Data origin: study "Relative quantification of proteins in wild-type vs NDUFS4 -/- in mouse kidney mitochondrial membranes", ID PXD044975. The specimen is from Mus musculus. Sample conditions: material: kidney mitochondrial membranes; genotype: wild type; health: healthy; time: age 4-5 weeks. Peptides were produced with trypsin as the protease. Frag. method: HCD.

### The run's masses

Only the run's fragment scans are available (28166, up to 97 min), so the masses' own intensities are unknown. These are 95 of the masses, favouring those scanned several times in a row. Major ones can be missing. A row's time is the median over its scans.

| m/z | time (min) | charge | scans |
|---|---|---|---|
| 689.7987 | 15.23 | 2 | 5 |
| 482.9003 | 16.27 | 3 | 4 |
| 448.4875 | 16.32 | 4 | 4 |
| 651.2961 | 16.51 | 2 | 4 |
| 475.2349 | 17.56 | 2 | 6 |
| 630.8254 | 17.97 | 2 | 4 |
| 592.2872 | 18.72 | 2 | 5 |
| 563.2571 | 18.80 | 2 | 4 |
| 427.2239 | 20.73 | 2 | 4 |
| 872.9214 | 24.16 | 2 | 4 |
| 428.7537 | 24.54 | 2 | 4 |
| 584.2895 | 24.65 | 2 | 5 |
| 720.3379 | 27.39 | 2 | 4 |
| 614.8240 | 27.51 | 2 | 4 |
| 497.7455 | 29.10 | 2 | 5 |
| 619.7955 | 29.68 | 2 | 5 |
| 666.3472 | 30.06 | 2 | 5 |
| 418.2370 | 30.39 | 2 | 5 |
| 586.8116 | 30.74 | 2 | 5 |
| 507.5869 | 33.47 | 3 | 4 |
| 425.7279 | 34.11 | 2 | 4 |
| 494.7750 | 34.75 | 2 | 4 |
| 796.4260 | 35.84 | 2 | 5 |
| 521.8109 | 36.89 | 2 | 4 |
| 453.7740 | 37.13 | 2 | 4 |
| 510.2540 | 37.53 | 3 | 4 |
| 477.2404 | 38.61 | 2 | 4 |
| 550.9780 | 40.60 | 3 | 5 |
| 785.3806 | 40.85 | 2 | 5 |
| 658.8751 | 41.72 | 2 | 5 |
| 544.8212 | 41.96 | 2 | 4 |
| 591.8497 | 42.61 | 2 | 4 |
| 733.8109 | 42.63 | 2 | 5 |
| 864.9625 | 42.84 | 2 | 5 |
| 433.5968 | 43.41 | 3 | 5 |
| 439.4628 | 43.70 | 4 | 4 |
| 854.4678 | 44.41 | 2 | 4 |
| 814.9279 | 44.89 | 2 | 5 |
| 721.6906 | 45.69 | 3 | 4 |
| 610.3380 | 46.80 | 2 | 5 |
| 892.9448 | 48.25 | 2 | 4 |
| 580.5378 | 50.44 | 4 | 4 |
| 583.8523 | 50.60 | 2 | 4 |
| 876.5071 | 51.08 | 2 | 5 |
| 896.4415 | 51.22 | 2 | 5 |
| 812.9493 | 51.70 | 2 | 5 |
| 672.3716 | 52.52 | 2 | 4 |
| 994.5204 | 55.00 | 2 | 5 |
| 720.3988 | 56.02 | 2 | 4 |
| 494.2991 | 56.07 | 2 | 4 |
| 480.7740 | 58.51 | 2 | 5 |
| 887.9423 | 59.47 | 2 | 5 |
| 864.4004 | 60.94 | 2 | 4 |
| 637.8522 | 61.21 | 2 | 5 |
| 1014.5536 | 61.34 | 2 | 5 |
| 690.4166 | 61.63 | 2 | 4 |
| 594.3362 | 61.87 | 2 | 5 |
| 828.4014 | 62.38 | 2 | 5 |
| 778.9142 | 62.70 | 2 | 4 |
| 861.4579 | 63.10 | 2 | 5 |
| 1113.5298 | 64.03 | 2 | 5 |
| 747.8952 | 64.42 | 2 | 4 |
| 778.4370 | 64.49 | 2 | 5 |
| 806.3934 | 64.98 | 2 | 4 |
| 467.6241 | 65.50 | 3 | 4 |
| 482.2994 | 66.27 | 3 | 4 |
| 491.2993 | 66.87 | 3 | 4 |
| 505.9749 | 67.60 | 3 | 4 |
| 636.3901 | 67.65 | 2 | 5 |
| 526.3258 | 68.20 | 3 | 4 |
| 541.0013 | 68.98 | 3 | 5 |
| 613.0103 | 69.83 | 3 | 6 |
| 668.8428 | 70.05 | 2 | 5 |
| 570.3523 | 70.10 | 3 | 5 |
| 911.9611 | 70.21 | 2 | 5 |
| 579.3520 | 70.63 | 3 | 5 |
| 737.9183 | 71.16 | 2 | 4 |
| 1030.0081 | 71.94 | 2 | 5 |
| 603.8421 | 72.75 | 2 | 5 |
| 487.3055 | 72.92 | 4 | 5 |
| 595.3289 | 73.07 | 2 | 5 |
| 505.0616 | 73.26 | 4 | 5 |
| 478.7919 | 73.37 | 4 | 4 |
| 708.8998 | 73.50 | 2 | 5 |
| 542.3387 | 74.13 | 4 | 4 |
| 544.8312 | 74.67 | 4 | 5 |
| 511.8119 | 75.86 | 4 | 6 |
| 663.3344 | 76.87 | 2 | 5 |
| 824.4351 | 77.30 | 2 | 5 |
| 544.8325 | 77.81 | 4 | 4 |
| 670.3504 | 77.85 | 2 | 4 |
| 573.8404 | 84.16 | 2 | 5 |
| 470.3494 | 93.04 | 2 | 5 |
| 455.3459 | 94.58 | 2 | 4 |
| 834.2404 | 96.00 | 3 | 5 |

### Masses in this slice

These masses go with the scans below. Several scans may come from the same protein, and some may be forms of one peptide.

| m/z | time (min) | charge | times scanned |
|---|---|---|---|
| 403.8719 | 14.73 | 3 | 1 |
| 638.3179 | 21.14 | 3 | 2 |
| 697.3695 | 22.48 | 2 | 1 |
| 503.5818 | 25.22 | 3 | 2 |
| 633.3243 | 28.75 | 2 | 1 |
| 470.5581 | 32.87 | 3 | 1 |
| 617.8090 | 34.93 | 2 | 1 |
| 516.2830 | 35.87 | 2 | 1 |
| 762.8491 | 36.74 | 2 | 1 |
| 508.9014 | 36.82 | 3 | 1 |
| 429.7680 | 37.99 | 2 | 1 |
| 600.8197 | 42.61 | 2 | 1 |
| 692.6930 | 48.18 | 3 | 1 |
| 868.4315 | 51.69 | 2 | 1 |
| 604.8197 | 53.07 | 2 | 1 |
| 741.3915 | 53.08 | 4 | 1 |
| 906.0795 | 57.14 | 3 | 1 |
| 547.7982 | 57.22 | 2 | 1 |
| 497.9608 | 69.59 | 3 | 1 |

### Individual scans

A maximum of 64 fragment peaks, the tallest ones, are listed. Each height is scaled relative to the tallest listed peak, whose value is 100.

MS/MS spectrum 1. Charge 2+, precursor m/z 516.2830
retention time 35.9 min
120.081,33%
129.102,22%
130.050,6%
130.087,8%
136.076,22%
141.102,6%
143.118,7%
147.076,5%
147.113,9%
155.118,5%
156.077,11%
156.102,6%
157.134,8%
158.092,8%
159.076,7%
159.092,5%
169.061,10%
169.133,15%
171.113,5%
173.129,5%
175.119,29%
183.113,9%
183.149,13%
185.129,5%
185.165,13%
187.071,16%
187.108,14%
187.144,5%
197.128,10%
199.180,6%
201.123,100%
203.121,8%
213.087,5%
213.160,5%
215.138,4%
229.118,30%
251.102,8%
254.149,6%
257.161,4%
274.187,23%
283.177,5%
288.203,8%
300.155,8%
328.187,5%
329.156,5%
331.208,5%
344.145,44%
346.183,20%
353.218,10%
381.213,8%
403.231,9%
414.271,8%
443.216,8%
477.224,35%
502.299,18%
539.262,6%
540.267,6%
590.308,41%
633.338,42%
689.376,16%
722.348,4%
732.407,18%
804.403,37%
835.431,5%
Plausible peptides:
#1 EGLVMVEVR	99%
From: Staphylococcal nuclease domain-containing protein 1 (Snd1, Q78PY7)
Annotated peaks: y_1-NH3 158.092 | a_2 159.076 | b_2-H2O 169.061 | y_1 175.119 | b_2 187.071 | y_2-NH3 257.161 | y_2 274.187 | b_3 300.155 | int(VEV) 328.187 | b_4-H2O 381.213 | y_3 403.231 | y_4 502.299 | y_5 633.338 | y_6 732.407
Probable second peptide in the scan: DIDVIMGGGR [z=2] - b_2 229.118 | b_3 344.145 | y_4 346.183 | b_4 443.216 | y_5 477.224 | y_6 590.308 | y_7 689.376 | y_8 804.403

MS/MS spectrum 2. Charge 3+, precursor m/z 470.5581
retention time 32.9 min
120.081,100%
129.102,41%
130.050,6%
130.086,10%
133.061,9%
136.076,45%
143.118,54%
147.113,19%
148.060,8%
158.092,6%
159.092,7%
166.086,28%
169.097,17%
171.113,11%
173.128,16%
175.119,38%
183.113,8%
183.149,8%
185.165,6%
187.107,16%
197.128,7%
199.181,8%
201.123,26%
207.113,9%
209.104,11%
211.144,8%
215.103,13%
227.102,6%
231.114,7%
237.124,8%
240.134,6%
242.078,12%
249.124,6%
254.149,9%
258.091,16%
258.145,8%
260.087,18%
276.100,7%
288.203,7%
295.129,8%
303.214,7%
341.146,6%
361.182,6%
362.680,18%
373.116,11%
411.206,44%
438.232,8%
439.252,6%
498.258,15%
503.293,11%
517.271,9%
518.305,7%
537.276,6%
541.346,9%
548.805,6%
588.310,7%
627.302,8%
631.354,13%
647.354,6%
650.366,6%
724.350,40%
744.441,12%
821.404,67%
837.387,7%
Plausible peptides:
#1 VDGSMVPPEWHR	99%
From: NADH dehydrogenase [ubiquinone] 1 alpha subcomplex subunit 12 (Ndufa12, Q7TMF3)
Annotated peaks: y_1-NH3 158.092 | imm W 159.092 | y_1 175.119 | a_2 187.107 | b_2 215.103 | int(DGS-H2O) 242.078 | int(GSM-H2O) 258.091 | int(DGS) 260.087 | int(GSM) 276.100 | b_4-H2O 341.146 | y_5++ 362.680 | y_6++ 411.206 | y_3 498.258 | y_4 627.302 | y_5 724.350 | y_6 821.404

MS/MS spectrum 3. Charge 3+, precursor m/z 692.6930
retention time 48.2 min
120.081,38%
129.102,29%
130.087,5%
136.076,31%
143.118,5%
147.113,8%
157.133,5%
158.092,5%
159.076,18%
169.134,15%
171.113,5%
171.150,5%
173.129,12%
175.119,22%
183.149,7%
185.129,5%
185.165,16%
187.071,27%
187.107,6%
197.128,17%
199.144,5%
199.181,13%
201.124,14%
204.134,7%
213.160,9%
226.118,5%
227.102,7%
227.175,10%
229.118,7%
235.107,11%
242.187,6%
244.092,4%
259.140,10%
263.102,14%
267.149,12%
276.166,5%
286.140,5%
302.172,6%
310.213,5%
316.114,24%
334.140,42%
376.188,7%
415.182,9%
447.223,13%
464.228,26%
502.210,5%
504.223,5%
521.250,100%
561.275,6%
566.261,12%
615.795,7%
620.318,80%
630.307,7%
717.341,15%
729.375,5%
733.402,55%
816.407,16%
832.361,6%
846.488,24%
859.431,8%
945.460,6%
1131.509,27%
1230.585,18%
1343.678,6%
Plausible peptides:
#1 DAEVSKSDIGEVILVGGMTR	99%
From: Stress-70 protein, mitochondrial (Hspa9, P38647)
Annotated peaks: int(IG-CO) 143.118 | y_1-NH3 158.092 | a_2 159.076 | int(IG) 171.113 | y_1 175.119 | int(VI-CO) 185.165 | b_2 187.071 | int(VS) 187.107 | int(IL-CO) 199.181 | int(EV-CO) 201.124 | int(VI) 213.160 | int(IL) 227.175 | int(EV) 229.118 | y_2-NH3 259.140 | y_2 276.166 | int(DIG) 286.140 | b_3 316.114 | b_4 415.182 | y_4 464.228 | b_5 502.210 | y_5-NH3 504.223 | y_5 521.250 | b_11++ 566.261 | b_12++ 615.795 | y_6 620.318 | b_6 630.307 | b_7 717.341 | y_7 733.402 | b_8 832.361 | y_8 846.488 | b_9 945.460 | b_11 1131.509 | b_12 1230.585 | b_13 1343.678

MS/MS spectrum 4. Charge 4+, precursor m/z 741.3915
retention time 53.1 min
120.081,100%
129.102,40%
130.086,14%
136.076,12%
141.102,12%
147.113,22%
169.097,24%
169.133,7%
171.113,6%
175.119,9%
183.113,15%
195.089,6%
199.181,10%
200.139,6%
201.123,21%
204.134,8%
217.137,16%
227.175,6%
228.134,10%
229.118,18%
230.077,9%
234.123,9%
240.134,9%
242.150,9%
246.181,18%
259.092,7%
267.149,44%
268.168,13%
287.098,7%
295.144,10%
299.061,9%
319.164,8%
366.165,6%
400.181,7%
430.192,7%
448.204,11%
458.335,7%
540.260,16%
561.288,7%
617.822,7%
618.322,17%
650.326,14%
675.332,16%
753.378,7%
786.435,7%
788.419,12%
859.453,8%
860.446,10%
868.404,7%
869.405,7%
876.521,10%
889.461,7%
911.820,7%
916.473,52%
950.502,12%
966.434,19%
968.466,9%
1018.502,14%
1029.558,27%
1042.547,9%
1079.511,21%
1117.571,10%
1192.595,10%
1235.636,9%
Plausible peptides:
#1 IDGN[Deamidated]LVIRPYTPVSSDDDKGFVDLVVK	35%
From: NADH-cytochrome b5 reductase 3 (Cyb5r3, Q9DCN2), if the peptide is right
Annotated peaks: imm F 120.081 | y_1-H2O 129.102 | y_1-NH3 130.086 | imm Y 136.076 | y_1 147.113 | a_2 201.123 | b_2 229.118 | y_2 246.181 | y_4 458.335 | y_14-H2O++ 753.378 | y_16++ 860.446 | y_8 876.521

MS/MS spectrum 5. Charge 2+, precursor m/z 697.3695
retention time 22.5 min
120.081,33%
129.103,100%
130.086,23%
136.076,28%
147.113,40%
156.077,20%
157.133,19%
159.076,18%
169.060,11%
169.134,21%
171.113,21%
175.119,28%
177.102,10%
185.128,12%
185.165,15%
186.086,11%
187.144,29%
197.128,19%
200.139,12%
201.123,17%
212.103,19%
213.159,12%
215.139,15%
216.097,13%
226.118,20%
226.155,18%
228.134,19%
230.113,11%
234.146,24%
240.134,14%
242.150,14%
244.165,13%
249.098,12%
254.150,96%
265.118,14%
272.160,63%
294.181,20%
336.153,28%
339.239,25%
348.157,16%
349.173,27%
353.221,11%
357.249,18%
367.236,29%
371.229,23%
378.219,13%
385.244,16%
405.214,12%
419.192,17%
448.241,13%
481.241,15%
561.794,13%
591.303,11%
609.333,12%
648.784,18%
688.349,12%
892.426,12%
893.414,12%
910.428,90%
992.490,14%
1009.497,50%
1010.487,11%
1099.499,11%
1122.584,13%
Plausible peptides:
#1 IGTLVGEDKYGNK	99%
From: NADH dehydrogenase [ubiquinone] 1 alpha subcomplex subunit 12 (Ndufa12, Q7TMF3)
Annotated peaks: y_1-H2O 129.103 | y_1-NH3 130.086 | imm Y 136.076 | y_1 147.113 | b_2 171.113 | a_3 244.165 | b_3-H2O 254.150 | b_3 272.160 | a_4 357.249 | b_4-H2O 367.236 | int(GTLV) 371.229 | b_4 385.244 | y_4 481.241 | y_10++ 561.794 | y_5 609.333 | y_8 910.428 | y_9 1009.497 | y_10 1122.584

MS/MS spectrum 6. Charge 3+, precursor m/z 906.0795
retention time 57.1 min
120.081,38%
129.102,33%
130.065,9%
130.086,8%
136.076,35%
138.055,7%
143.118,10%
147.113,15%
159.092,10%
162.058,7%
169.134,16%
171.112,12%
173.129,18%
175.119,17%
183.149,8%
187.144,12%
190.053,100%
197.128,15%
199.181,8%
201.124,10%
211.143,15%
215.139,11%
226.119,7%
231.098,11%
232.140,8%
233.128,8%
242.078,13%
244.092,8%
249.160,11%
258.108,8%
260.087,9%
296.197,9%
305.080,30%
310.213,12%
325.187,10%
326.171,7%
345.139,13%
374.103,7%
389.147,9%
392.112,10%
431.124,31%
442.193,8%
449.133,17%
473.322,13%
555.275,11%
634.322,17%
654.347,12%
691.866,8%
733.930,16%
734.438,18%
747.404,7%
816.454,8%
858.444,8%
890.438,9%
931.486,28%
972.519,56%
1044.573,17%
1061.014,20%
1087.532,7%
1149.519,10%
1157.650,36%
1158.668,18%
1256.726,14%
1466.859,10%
Plausible peptides:
#1 [Acetyl]-M[Oxidation]DSGFGSDFGGTGGGKLDPGAIMEQVK	90%
From: Mitochondrial import inner membrane translocase subunit Tim13 (Timm13, P62075)
Annotated peaks: imm F 120.081 | y_1-H2O 129.102 | y_1-NH3 130.086 | y_1 147.113 | a_1 162.058 | b_1 190.053 | int(PGA) 226.119 | int(DSG-H2O) 242.078 | int(EQ) 258.108 | int(DSG) 260.087 | b_2 305.080 | int(LDP) 326.171 | b_3-H2O 374.103 | int(MEQ) 389.147 | b_3 392.112 | b_4-H2O 431.124 | b_4 449.133 | y_5 634.322 | y_6 747.404 | y_8-NH3 858.444 | y_19++ 931.486 | y_9 972.519 | y_22++ 1061.014

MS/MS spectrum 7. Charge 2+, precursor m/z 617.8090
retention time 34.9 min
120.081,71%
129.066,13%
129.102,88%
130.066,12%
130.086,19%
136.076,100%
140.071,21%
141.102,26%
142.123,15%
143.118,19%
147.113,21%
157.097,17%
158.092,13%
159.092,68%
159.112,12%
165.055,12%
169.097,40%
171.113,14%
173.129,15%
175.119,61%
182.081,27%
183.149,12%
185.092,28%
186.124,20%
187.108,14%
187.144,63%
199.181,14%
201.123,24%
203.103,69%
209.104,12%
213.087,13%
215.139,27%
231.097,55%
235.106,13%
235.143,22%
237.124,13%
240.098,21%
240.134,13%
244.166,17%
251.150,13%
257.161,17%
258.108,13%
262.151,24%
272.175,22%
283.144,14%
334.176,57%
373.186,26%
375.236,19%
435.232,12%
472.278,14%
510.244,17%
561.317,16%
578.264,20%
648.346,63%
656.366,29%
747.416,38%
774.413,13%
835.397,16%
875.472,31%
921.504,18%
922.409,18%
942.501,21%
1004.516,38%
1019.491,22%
Plausible peptides:
#1 TEEQVSWLSR	99%
From: Citrate synthase, mitochondrial (Cs, Q9CZU6)
Annotated peaks: y_1-NH3 158.092 | imm W 159.092 | y_1 175.119 | a_2 203.103 | b_2-H2O 213.087 | b_2 231.097 | y_2 262.151 | int(VSW) 373.186 | y_3 375.236 | y_4 561.317 | y_5 648.346 | y_6 747.416 | y_7 875.472 | y_8 1004.516

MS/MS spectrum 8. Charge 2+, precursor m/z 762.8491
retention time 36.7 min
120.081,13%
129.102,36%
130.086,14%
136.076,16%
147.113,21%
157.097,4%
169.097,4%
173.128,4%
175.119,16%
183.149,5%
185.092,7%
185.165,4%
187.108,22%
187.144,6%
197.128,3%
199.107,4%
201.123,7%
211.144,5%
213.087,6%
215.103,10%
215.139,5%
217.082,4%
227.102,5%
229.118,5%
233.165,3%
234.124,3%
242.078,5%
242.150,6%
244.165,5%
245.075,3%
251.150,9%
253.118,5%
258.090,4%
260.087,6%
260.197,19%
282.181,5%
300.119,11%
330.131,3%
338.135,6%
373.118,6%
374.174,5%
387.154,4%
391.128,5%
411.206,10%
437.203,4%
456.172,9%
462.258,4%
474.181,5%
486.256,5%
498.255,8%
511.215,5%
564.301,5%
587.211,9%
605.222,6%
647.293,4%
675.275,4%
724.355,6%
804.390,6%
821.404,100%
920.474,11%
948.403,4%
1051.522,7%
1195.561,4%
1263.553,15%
Compared with scan 2, the neutral mass is about 115.03 Da heavier. Shared peaks include scan 2's y_1, y_3, y_5, y_6 and y_6++. Shifted by that mass: scan 2's b_2 to 330.131 (b_3 here).
Plausible peptides:
#1 DVDGSMVPPEWHR	99%
From: NADH dehydrogenase [ubiquinone] 1 alpha subcomplex subunit 12 (Ndufa12, Q7TMF3)
Annotated peaks: y_1 175.119 | a_2 187.108 | int(VP) 197.128 | int(PE-CO) 199.107 | b_2 215.103 | int(PE) 227.102 | int(DGS-H2O) 242.078 | int(DGS) 260.087 | b_3 330.131 | b_4 387.154 | int(DGSM) 391.128 | y_6++ 411.206 | b_5-H2O 456.172 | b_5 474.181 | y_3 498.255 | b_6-H2O 587.211 | b_6 605.222 | y_11-NH3++ 647.293 | y_5 724.355 | y_6-NH3 804.390 | y_6 821.404 | y_7 920.474 | y_8 1051.522 | y_10 1195.561

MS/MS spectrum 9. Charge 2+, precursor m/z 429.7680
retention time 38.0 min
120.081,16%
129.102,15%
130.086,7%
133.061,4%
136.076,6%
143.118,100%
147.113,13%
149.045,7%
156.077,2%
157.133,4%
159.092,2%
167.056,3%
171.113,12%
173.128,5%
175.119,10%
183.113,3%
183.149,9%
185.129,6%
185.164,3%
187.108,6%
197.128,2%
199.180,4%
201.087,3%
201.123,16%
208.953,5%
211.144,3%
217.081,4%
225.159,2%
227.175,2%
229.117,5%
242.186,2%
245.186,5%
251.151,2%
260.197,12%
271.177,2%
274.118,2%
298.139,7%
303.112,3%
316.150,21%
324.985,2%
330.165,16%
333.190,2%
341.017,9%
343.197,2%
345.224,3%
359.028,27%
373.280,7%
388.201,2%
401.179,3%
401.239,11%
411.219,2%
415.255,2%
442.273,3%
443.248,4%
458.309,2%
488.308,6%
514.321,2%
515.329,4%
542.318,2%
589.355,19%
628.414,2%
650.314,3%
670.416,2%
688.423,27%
Plausible peptides:
#1 GIVTDLIK	99%
From: Stress-70 protein, mitochondrial (Hspa9, P38647)
Annotated peaks: y_1-H2O 129.102 | y_1-NH3 130.086 | a_2 143.118 | y_1 147.113 | b_2 171.113 | int(VT-CO) 173.128 | int(VT-H2O) 183.113 | int(LI-CO) 199.180 | int(VT) 201.123 | int(TD) 217.081 | int(LI) 227.175 | int(DL) 229.117 | a_3 242.186 | y_2 260.197 | int(VTD-H2O) 298.139 | int(VTD) 316.150 | int(TDL) 330.165 | y_3 373.280 | int(TDLI) 443.248 | y_4 488.308 | y_5 589.355 | y_6-H2O 670.416 | y_6 688.423

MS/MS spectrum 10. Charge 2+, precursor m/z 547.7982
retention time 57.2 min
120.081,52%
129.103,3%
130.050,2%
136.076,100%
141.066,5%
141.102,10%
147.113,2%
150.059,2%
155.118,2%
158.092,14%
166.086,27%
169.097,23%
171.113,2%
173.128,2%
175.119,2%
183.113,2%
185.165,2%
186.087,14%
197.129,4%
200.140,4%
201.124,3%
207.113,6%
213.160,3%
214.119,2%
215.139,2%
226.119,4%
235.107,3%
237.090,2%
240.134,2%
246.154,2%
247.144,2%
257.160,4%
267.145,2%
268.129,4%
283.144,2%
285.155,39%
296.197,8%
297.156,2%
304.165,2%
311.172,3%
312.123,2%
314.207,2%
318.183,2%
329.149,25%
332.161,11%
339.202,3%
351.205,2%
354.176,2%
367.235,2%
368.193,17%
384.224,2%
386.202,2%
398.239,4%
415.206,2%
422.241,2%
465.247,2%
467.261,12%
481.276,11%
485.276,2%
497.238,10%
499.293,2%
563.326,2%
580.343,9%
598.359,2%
Plausible peptides:
#1 NAVITVPAYF	99%
From: Stress-70 protein, mitochondrial (Hspa9, P38647) (or a close relative)
Annotated peaks: imm F 120.081 | imm Y 136.076 | int(PA-CO) 141.102 | a_2 158.092 | y_1 166.086 | int(PA) 169.097 | int(AV) 171.113 | int(TV-CO) 173.128 | int(TV-H2O) 183.113 | int(VI-CO) 185.165 | b_2 186.087 | int(VP) 197.129 | int(TV) 201.124 | int(AY-CO) 207.113 | int(VI) 213.160 | int(IT) 215.139 | int(AY) 235.107 | a_3 257.160 | b_3-H2O 267.145 | b_3-NH3 268.129 | b_3 285.155 | int(VIT-H2O) 296.197 | int(VIT) 314.207 | y_2 329.149 | int(PAY) 332.161 | b_4 398.239 | b_5-H2O 481.276 | y_4 497.238 | b_6-H2O 580.343 | b_6 598.359

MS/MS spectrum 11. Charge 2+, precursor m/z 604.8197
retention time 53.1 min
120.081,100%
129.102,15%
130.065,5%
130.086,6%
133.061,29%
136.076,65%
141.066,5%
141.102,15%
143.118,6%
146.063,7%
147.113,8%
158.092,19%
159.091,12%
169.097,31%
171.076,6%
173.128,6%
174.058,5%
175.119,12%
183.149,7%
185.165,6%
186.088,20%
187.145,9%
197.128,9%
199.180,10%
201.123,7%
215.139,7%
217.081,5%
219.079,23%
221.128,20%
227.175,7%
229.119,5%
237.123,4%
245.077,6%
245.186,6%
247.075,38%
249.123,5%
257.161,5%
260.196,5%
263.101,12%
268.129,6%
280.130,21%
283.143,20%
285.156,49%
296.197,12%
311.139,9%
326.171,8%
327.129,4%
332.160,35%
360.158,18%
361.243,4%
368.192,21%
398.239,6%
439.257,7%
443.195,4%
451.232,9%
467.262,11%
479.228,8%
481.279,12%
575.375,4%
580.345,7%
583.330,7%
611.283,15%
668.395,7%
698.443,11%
Relative to scan 10, this peptide measures about 114.04 Da heavier. Shared peaks include scan 10's b_2, b_3 and b_4. Moved by the same mass: scan 10's y_1 to 280.130 (y_2 here), y_2 to 443.195 (y_3 here), y_4 to 611.283 (y_5 here).
Plausible peptides:
#1 NAVITVPAYFN	99%
From: Stress-70 protein, mitochondrial (Hspa9, P38647) (or a close relative)
Annotated peaks: imm F 120.081 | y_1 133.061 | imm Y 136.076 | int(PA-CO) 141.102 | a_2 158.092 | int(PA) 169.097 | int(TV-CO) 173.128 | b_2 186.088 | int(IT-CO) 187.145 | int(VP) 197.128 | int(TV) 201.123 | int(IT) 215.139 | a_3 257.161 | y_2-NH3 263.101 | b_3-NH3 268.129 | y_2 280.130 | int(YF-CO) 283.143 | b_3 285.156 | int(YF) 311.139 | int(PAY) 332.160 | b_4 398.239 | y_3 443.195 | int(PAYF) 479.228 | b_5-H2O 481.279 | b_6-H2O 580.345 | y_5 611.283

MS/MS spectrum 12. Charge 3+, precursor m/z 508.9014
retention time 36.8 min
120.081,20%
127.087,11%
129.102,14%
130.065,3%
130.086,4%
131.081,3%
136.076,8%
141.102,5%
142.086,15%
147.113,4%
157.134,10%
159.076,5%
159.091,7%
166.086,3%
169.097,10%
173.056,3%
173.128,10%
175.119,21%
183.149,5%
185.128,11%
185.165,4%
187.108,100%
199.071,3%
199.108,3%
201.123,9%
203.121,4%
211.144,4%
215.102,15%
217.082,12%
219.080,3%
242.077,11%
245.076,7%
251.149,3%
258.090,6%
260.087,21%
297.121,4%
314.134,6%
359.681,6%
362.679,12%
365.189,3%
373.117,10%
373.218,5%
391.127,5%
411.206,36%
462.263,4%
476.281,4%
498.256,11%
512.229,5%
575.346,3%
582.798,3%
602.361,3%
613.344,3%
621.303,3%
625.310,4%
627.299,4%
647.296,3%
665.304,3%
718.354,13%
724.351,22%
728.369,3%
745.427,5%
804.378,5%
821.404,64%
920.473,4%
The same neutral mass as scan 8, at another charge and at about the same time. Recurring here: scan 8's b_2, y_1, y_3, y_5, y_6, y_6++ and y_7.
Plausible peptides:
#1 DVDGSMVPPEWHR	99%
From: NADH dehydrogenase [ubiquinone] 1 alpha subcomplex subunit 12 (Ndufa12, Q7TMF3)
Annotated peaks: imm W 159.091 | int(DG) 173.056 | y_1 175.119 | a_2 187.108 | b_2 215.102 | int(SM) 219.080 | int(DGS-H2O) 242.077 | int(DGS) 260.087 | y_5++ 362.679 | int(DGSM) 391.127 | y_6++ 411.206 | y_3 498.256 | y_4 627.299 | int(PPEWH) 647.296 | y_5 724.351 | y_6-NH3 804.378 | y_6 821.404 | y_7 920.473

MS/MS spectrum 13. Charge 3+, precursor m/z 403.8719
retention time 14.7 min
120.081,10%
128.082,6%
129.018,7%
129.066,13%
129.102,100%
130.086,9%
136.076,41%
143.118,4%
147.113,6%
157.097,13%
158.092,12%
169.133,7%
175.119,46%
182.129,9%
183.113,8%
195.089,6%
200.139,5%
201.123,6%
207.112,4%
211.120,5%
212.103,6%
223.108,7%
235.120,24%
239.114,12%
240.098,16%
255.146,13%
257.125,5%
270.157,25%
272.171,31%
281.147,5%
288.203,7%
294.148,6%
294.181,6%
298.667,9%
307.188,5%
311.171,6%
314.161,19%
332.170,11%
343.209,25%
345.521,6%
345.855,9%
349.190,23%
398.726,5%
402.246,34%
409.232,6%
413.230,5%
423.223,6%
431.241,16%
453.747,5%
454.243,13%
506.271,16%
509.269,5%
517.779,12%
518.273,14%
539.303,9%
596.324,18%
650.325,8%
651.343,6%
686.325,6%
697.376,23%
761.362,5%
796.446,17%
Plausible peptides:
#1 HPPVEGSYAPR	99%
From: Staphylococcal nuclease domain-containing protein 1 (Snd1, Q78PY7)
Annotated peaks: imm Y 136.076 | y_1-NH3 158.092 | y_1 175.119 | b_2 235.120 | y_2-NH3 255.146 | y_2 272.171 | int(PPV) 294.181 | b_3-H2O 314.161 | b_3 332.170 | y_3 343.209 | b_4-H2O 413.230 | int(PPVE) 423.223 | b_4 431.241 | y_4 506.271 | y_6 650.325 | b_7-H2O 686.325 | y_7-H2O 761.362

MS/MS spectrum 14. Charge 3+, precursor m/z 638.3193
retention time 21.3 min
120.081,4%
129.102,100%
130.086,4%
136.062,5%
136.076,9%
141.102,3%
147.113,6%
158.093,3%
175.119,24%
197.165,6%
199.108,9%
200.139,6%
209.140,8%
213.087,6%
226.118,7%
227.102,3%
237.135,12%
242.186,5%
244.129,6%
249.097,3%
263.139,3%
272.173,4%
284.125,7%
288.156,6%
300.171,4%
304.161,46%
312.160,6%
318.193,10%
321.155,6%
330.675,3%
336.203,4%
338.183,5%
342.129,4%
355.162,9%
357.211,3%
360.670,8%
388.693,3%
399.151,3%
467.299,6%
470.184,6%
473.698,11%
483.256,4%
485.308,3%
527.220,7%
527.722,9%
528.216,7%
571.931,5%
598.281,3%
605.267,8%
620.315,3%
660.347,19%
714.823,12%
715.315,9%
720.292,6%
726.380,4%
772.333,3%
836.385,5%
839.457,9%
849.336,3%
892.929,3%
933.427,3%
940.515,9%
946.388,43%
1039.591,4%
Plausible peptides:
#1 KIKDPDAAKPEDWDER	99%
From: Calreticulin (Calr, P14211)
Annotated peaks: y_1-NH3 158.093 | y_1 175.119 | b_2 242.186 | int(PDA) 284.125 | y_2 304.161 | int(PED) 342.129 | int(PDAA) 355.162 | int(IKD) 357.211 | int(DPDA) 399.151 | b_4-H2O 467.299 | y_7++ 473.698 | int(PDAAK) 483.256 | b_4 485.308 | y_4 605.267 | y_12++ 714.823 | y_5 720.292 | y_13++ 772.333 | y_14++ 836.385 | b_8 839.457 | y_6 849.336 | y_15++ 892.929 | y_7 946.388

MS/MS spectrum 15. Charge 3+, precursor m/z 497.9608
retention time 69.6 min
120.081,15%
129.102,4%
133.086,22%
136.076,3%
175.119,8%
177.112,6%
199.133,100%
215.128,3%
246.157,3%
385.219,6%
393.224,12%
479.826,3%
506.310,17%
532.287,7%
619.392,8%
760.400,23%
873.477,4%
Plausible peptides:
#1 RLDFLDILLFAR	99%
From: Cytochrome P450 4A10 (Cyp4a10, O88833) (or a close relative)
Annotated peaks: imm F 120.081 | y_1 175.119 | y_2 246.157 | b_3 385.219 | y_3 393.224 | y_4 506.310 | b_4 532.287 | y_5 619.392 | b_6 760.400 | b_7 873.477

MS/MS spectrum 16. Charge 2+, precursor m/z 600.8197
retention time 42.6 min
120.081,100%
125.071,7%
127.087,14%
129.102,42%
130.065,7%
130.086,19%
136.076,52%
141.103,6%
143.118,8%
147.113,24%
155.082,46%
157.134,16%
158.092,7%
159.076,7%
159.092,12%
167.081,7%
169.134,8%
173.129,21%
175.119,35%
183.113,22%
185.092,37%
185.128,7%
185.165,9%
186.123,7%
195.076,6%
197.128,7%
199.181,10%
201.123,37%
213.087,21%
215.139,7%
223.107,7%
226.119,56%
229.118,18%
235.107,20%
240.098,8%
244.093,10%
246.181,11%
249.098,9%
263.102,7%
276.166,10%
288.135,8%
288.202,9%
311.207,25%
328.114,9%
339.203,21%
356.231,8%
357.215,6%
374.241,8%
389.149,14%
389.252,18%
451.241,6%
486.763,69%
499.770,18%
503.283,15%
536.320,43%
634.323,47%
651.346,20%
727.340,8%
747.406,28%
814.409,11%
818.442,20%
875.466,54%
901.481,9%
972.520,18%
Compared with scan 6, the neutral mass is about 1515.59 Da lighter. The peaks in common include scan 6's y_1, y_5, y_6 and y_9.
Plausible peptides:
#1 LDPGAIMEQVK	99%
From: Mitochondrial import inner membrane translocase subunit Tim13 (Timm13, P62075)
Annotated peaks: y_1-H2O 129.102 | y_1-NH3 130.086 | y_1 147.113 | a_2 201.123 | int(PGA) 226.119 | b_2 229.118 | y_2 246.181 | int(PGAI) 339.203 | y_3-H2O 356.231 | y_3-NH3 357.215 | y_3 374.241 | int(MEQ) 389.149 | y_9++ 486.763 | y_4 503.283 | y_5 634.323 | y_6 747.406 | y_7 818.442 | y_8 875.466 | y_9 972.520

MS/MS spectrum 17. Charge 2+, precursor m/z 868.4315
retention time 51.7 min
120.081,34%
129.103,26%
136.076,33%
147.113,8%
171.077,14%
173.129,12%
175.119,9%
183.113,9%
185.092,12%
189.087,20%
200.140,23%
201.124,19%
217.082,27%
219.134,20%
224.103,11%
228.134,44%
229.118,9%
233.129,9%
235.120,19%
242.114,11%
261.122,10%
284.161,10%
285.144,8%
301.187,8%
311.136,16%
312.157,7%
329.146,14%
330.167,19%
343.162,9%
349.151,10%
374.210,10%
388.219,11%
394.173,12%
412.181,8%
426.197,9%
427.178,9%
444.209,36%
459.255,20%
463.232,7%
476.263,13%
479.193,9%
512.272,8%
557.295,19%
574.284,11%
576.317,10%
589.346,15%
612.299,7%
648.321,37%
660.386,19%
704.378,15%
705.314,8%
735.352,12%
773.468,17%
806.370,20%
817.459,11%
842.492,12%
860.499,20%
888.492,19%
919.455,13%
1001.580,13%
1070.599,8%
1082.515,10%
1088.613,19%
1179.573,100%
Plausible peptides:
#1 TDINLPYLTMDASGPK	99%
From: Stress-70 protein, mitochondrial (Hspa9, P38647)
Annotated peaks: y_1-H2O 129.103 | imm Y 136.076 | y_1 147.113 | a_2 189.087 | b_2 217.082 | int(SGP-H2O) 224.103 | int(SGP) 242.114 | y_3-NH3 284.161 | y_3 301.187 | b_3-H2O 312.157 | b_3 330.167 | int(DIN) 343.162 | int(LPY) 374.210 | y_4 388.219 | b_4-H2O 426.197 | b_4-NH3 427.178 | b_4 444.209 | y_5 459.255 | b_5 557.295 | y_6 574.284 | y_8 806.370 | y_9 919.455 | y_10 1082.515 | y_11 1179.573

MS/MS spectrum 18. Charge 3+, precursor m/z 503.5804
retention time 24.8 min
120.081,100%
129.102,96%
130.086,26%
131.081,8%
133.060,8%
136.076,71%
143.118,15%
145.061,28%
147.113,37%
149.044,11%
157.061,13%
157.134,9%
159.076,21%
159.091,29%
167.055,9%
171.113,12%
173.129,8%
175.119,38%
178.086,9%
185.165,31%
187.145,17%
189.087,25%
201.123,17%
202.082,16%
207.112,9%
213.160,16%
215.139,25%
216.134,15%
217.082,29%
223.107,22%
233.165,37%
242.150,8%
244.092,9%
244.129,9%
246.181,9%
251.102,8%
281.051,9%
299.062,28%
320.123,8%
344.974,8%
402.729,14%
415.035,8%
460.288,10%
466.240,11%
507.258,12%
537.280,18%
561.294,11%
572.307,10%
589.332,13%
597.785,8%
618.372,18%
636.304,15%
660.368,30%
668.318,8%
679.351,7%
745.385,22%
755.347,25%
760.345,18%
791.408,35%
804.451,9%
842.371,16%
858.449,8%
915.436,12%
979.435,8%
Plausible peptides:
#1 SGGLSKDDIENM[Oxidation]VK	90%
From: Stress-70 protein, mitochondrial (Hspa9, P38647)
Annotated peaks: y_1-H2O 129.102 | y_1-NH3 130.086 | b_2 145.061 | y_1 147.113 | b_3 202.082 | y_2 246.181 | y_4 507.258 | y_5-CH4SO 572.307 | y_10++ 597.785 | y_5 636.304 | b_8 760.345 | y_8-CH4SO 915.436 | y_8 979.435

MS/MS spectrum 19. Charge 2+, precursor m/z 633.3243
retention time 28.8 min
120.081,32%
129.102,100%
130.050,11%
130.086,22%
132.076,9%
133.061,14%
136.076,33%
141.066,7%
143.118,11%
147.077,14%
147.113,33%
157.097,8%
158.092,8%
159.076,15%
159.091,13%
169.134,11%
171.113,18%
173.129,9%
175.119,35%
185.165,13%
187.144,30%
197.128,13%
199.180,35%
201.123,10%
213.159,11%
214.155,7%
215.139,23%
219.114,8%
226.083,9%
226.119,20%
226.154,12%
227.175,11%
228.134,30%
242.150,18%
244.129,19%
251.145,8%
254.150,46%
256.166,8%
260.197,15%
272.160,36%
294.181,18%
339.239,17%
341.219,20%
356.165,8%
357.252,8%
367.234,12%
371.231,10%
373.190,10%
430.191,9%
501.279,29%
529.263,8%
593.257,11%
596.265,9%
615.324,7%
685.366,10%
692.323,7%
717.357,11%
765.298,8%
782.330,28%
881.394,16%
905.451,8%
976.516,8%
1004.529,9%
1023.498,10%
Against scan 5, this peptide measures about 128.09 Da lighter. The peaks in common include that scan's b_2 and b_3. Shifted by that mass: that scan's y_8 to 782.330 (y_7 here), y_9 to 881.394 (y_8 here).
Plausible peptides:
#1 IGTLVGEDKYGN	99%
From: NADH dehydrogenase [ubiquinone] 1 alpha subcomplex subunit 12 (Ndufa12, Q7TMF3)
Annotated peaks: y_1 133.061 | imm Y 136.076 | a_2 143.118 | b_2 171.113 | b_3-H2O 254.150 | b_3 272.160 | b_4-H2O 367.234 | int(GTLV) 371.231 | int(GEDK) 430.191 | y_5 596.265 | y_7-NH3 765.298 | y_7 782.330 | y_8 881.394

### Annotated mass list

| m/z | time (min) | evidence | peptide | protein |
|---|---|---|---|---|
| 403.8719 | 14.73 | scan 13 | HPPVEGSYAPR | Snd1 |
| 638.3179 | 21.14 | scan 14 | KIKDPDAAKPEDWDER | Calr |
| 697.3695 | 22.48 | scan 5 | IGTLVGEDKYGNK | Ndufa12 |
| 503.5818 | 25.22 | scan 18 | SGGLSKDDIENM[Oxidation]VK | Hspa9 |
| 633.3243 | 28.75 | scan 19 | IGTLVGEDKYGN | Ndufa12 |
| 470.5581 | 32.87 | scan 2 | VDGSMVPPEWHR | Ndufa12 |
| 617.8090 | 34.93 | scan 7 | TEEQVSWLSR | Cs |
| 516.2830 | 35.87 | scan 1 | EGLVMVEVR | Snd1 |
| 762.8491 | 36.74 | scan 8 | DVDGSMVPPEWHR | Ndufa12 |
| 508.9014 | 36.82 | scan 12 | DVDGSMVPPEWHR | Ndufa12 |
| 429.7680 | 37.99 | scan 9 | GIVTDLIK | Hspa9 |
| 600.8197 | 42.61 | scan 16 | LDPGAIMEQVK | Timm13 |
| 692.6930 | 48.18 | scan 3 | DAEVSKSDIGEVILVGGMTR | Hspa9 |
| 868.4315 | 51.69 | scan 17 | TDINLPYLTMDASGPK | Hspa9 |
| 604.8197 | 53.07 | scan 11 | NAVITVPAYFN | Hspa9 (or a close relative) |
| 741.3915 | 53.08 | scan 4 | IDGN[Deamidated]LVIRPYTPVSSDDDKGFVDLVVK (only a guess) | Cyb5r3, if the peptide is right |
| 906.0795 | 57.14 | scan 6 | [Acetyl]-M[Oxidation]DSGFGSDFGGTGGGKLDPGAIMEQVK | Timm13 |
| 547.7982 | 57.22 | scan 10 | NAVITVPAYF | Hspa9 (or a close relative) |
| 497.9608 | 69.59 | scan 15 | RLDFLDILLFAR | Cyp4a10 (or a close relative) |

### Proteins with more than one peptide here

- Scans 1 and 13: 2 peptides of Staphylococcal nuclease domain-containing protein 1 (Snd1, Q78PY7). These scans cover residues 721-731 and 858-866 of its 910 residues.
- Scans 2, 5, 8, 12 and 19: 4 peptides of NADH dehydrogenase [ubiquinone] 1 alpha subcomplex subunit 12 (Ndufa12, Q7TMF3). These scans cover residues 35-47 and 76-88 of its 145 residues.
- Scans 3, 9, 10, 11, 17 and 18: 6 peptides of Stress-70 protein, mitochondrial (Hspa9, P38647). These scans cover residues 188-198, 325-340, 353-360, 372-391 and 550-563 of its 679 residues. 2 of the peptides could also come from a close relative.
- Scans 6 and 16: 2 peptides of Mitochondrial import inner membrane translocase subunit Tim13 (Timm13, P62075). These scans cover residues 1-27 of its 95 residues.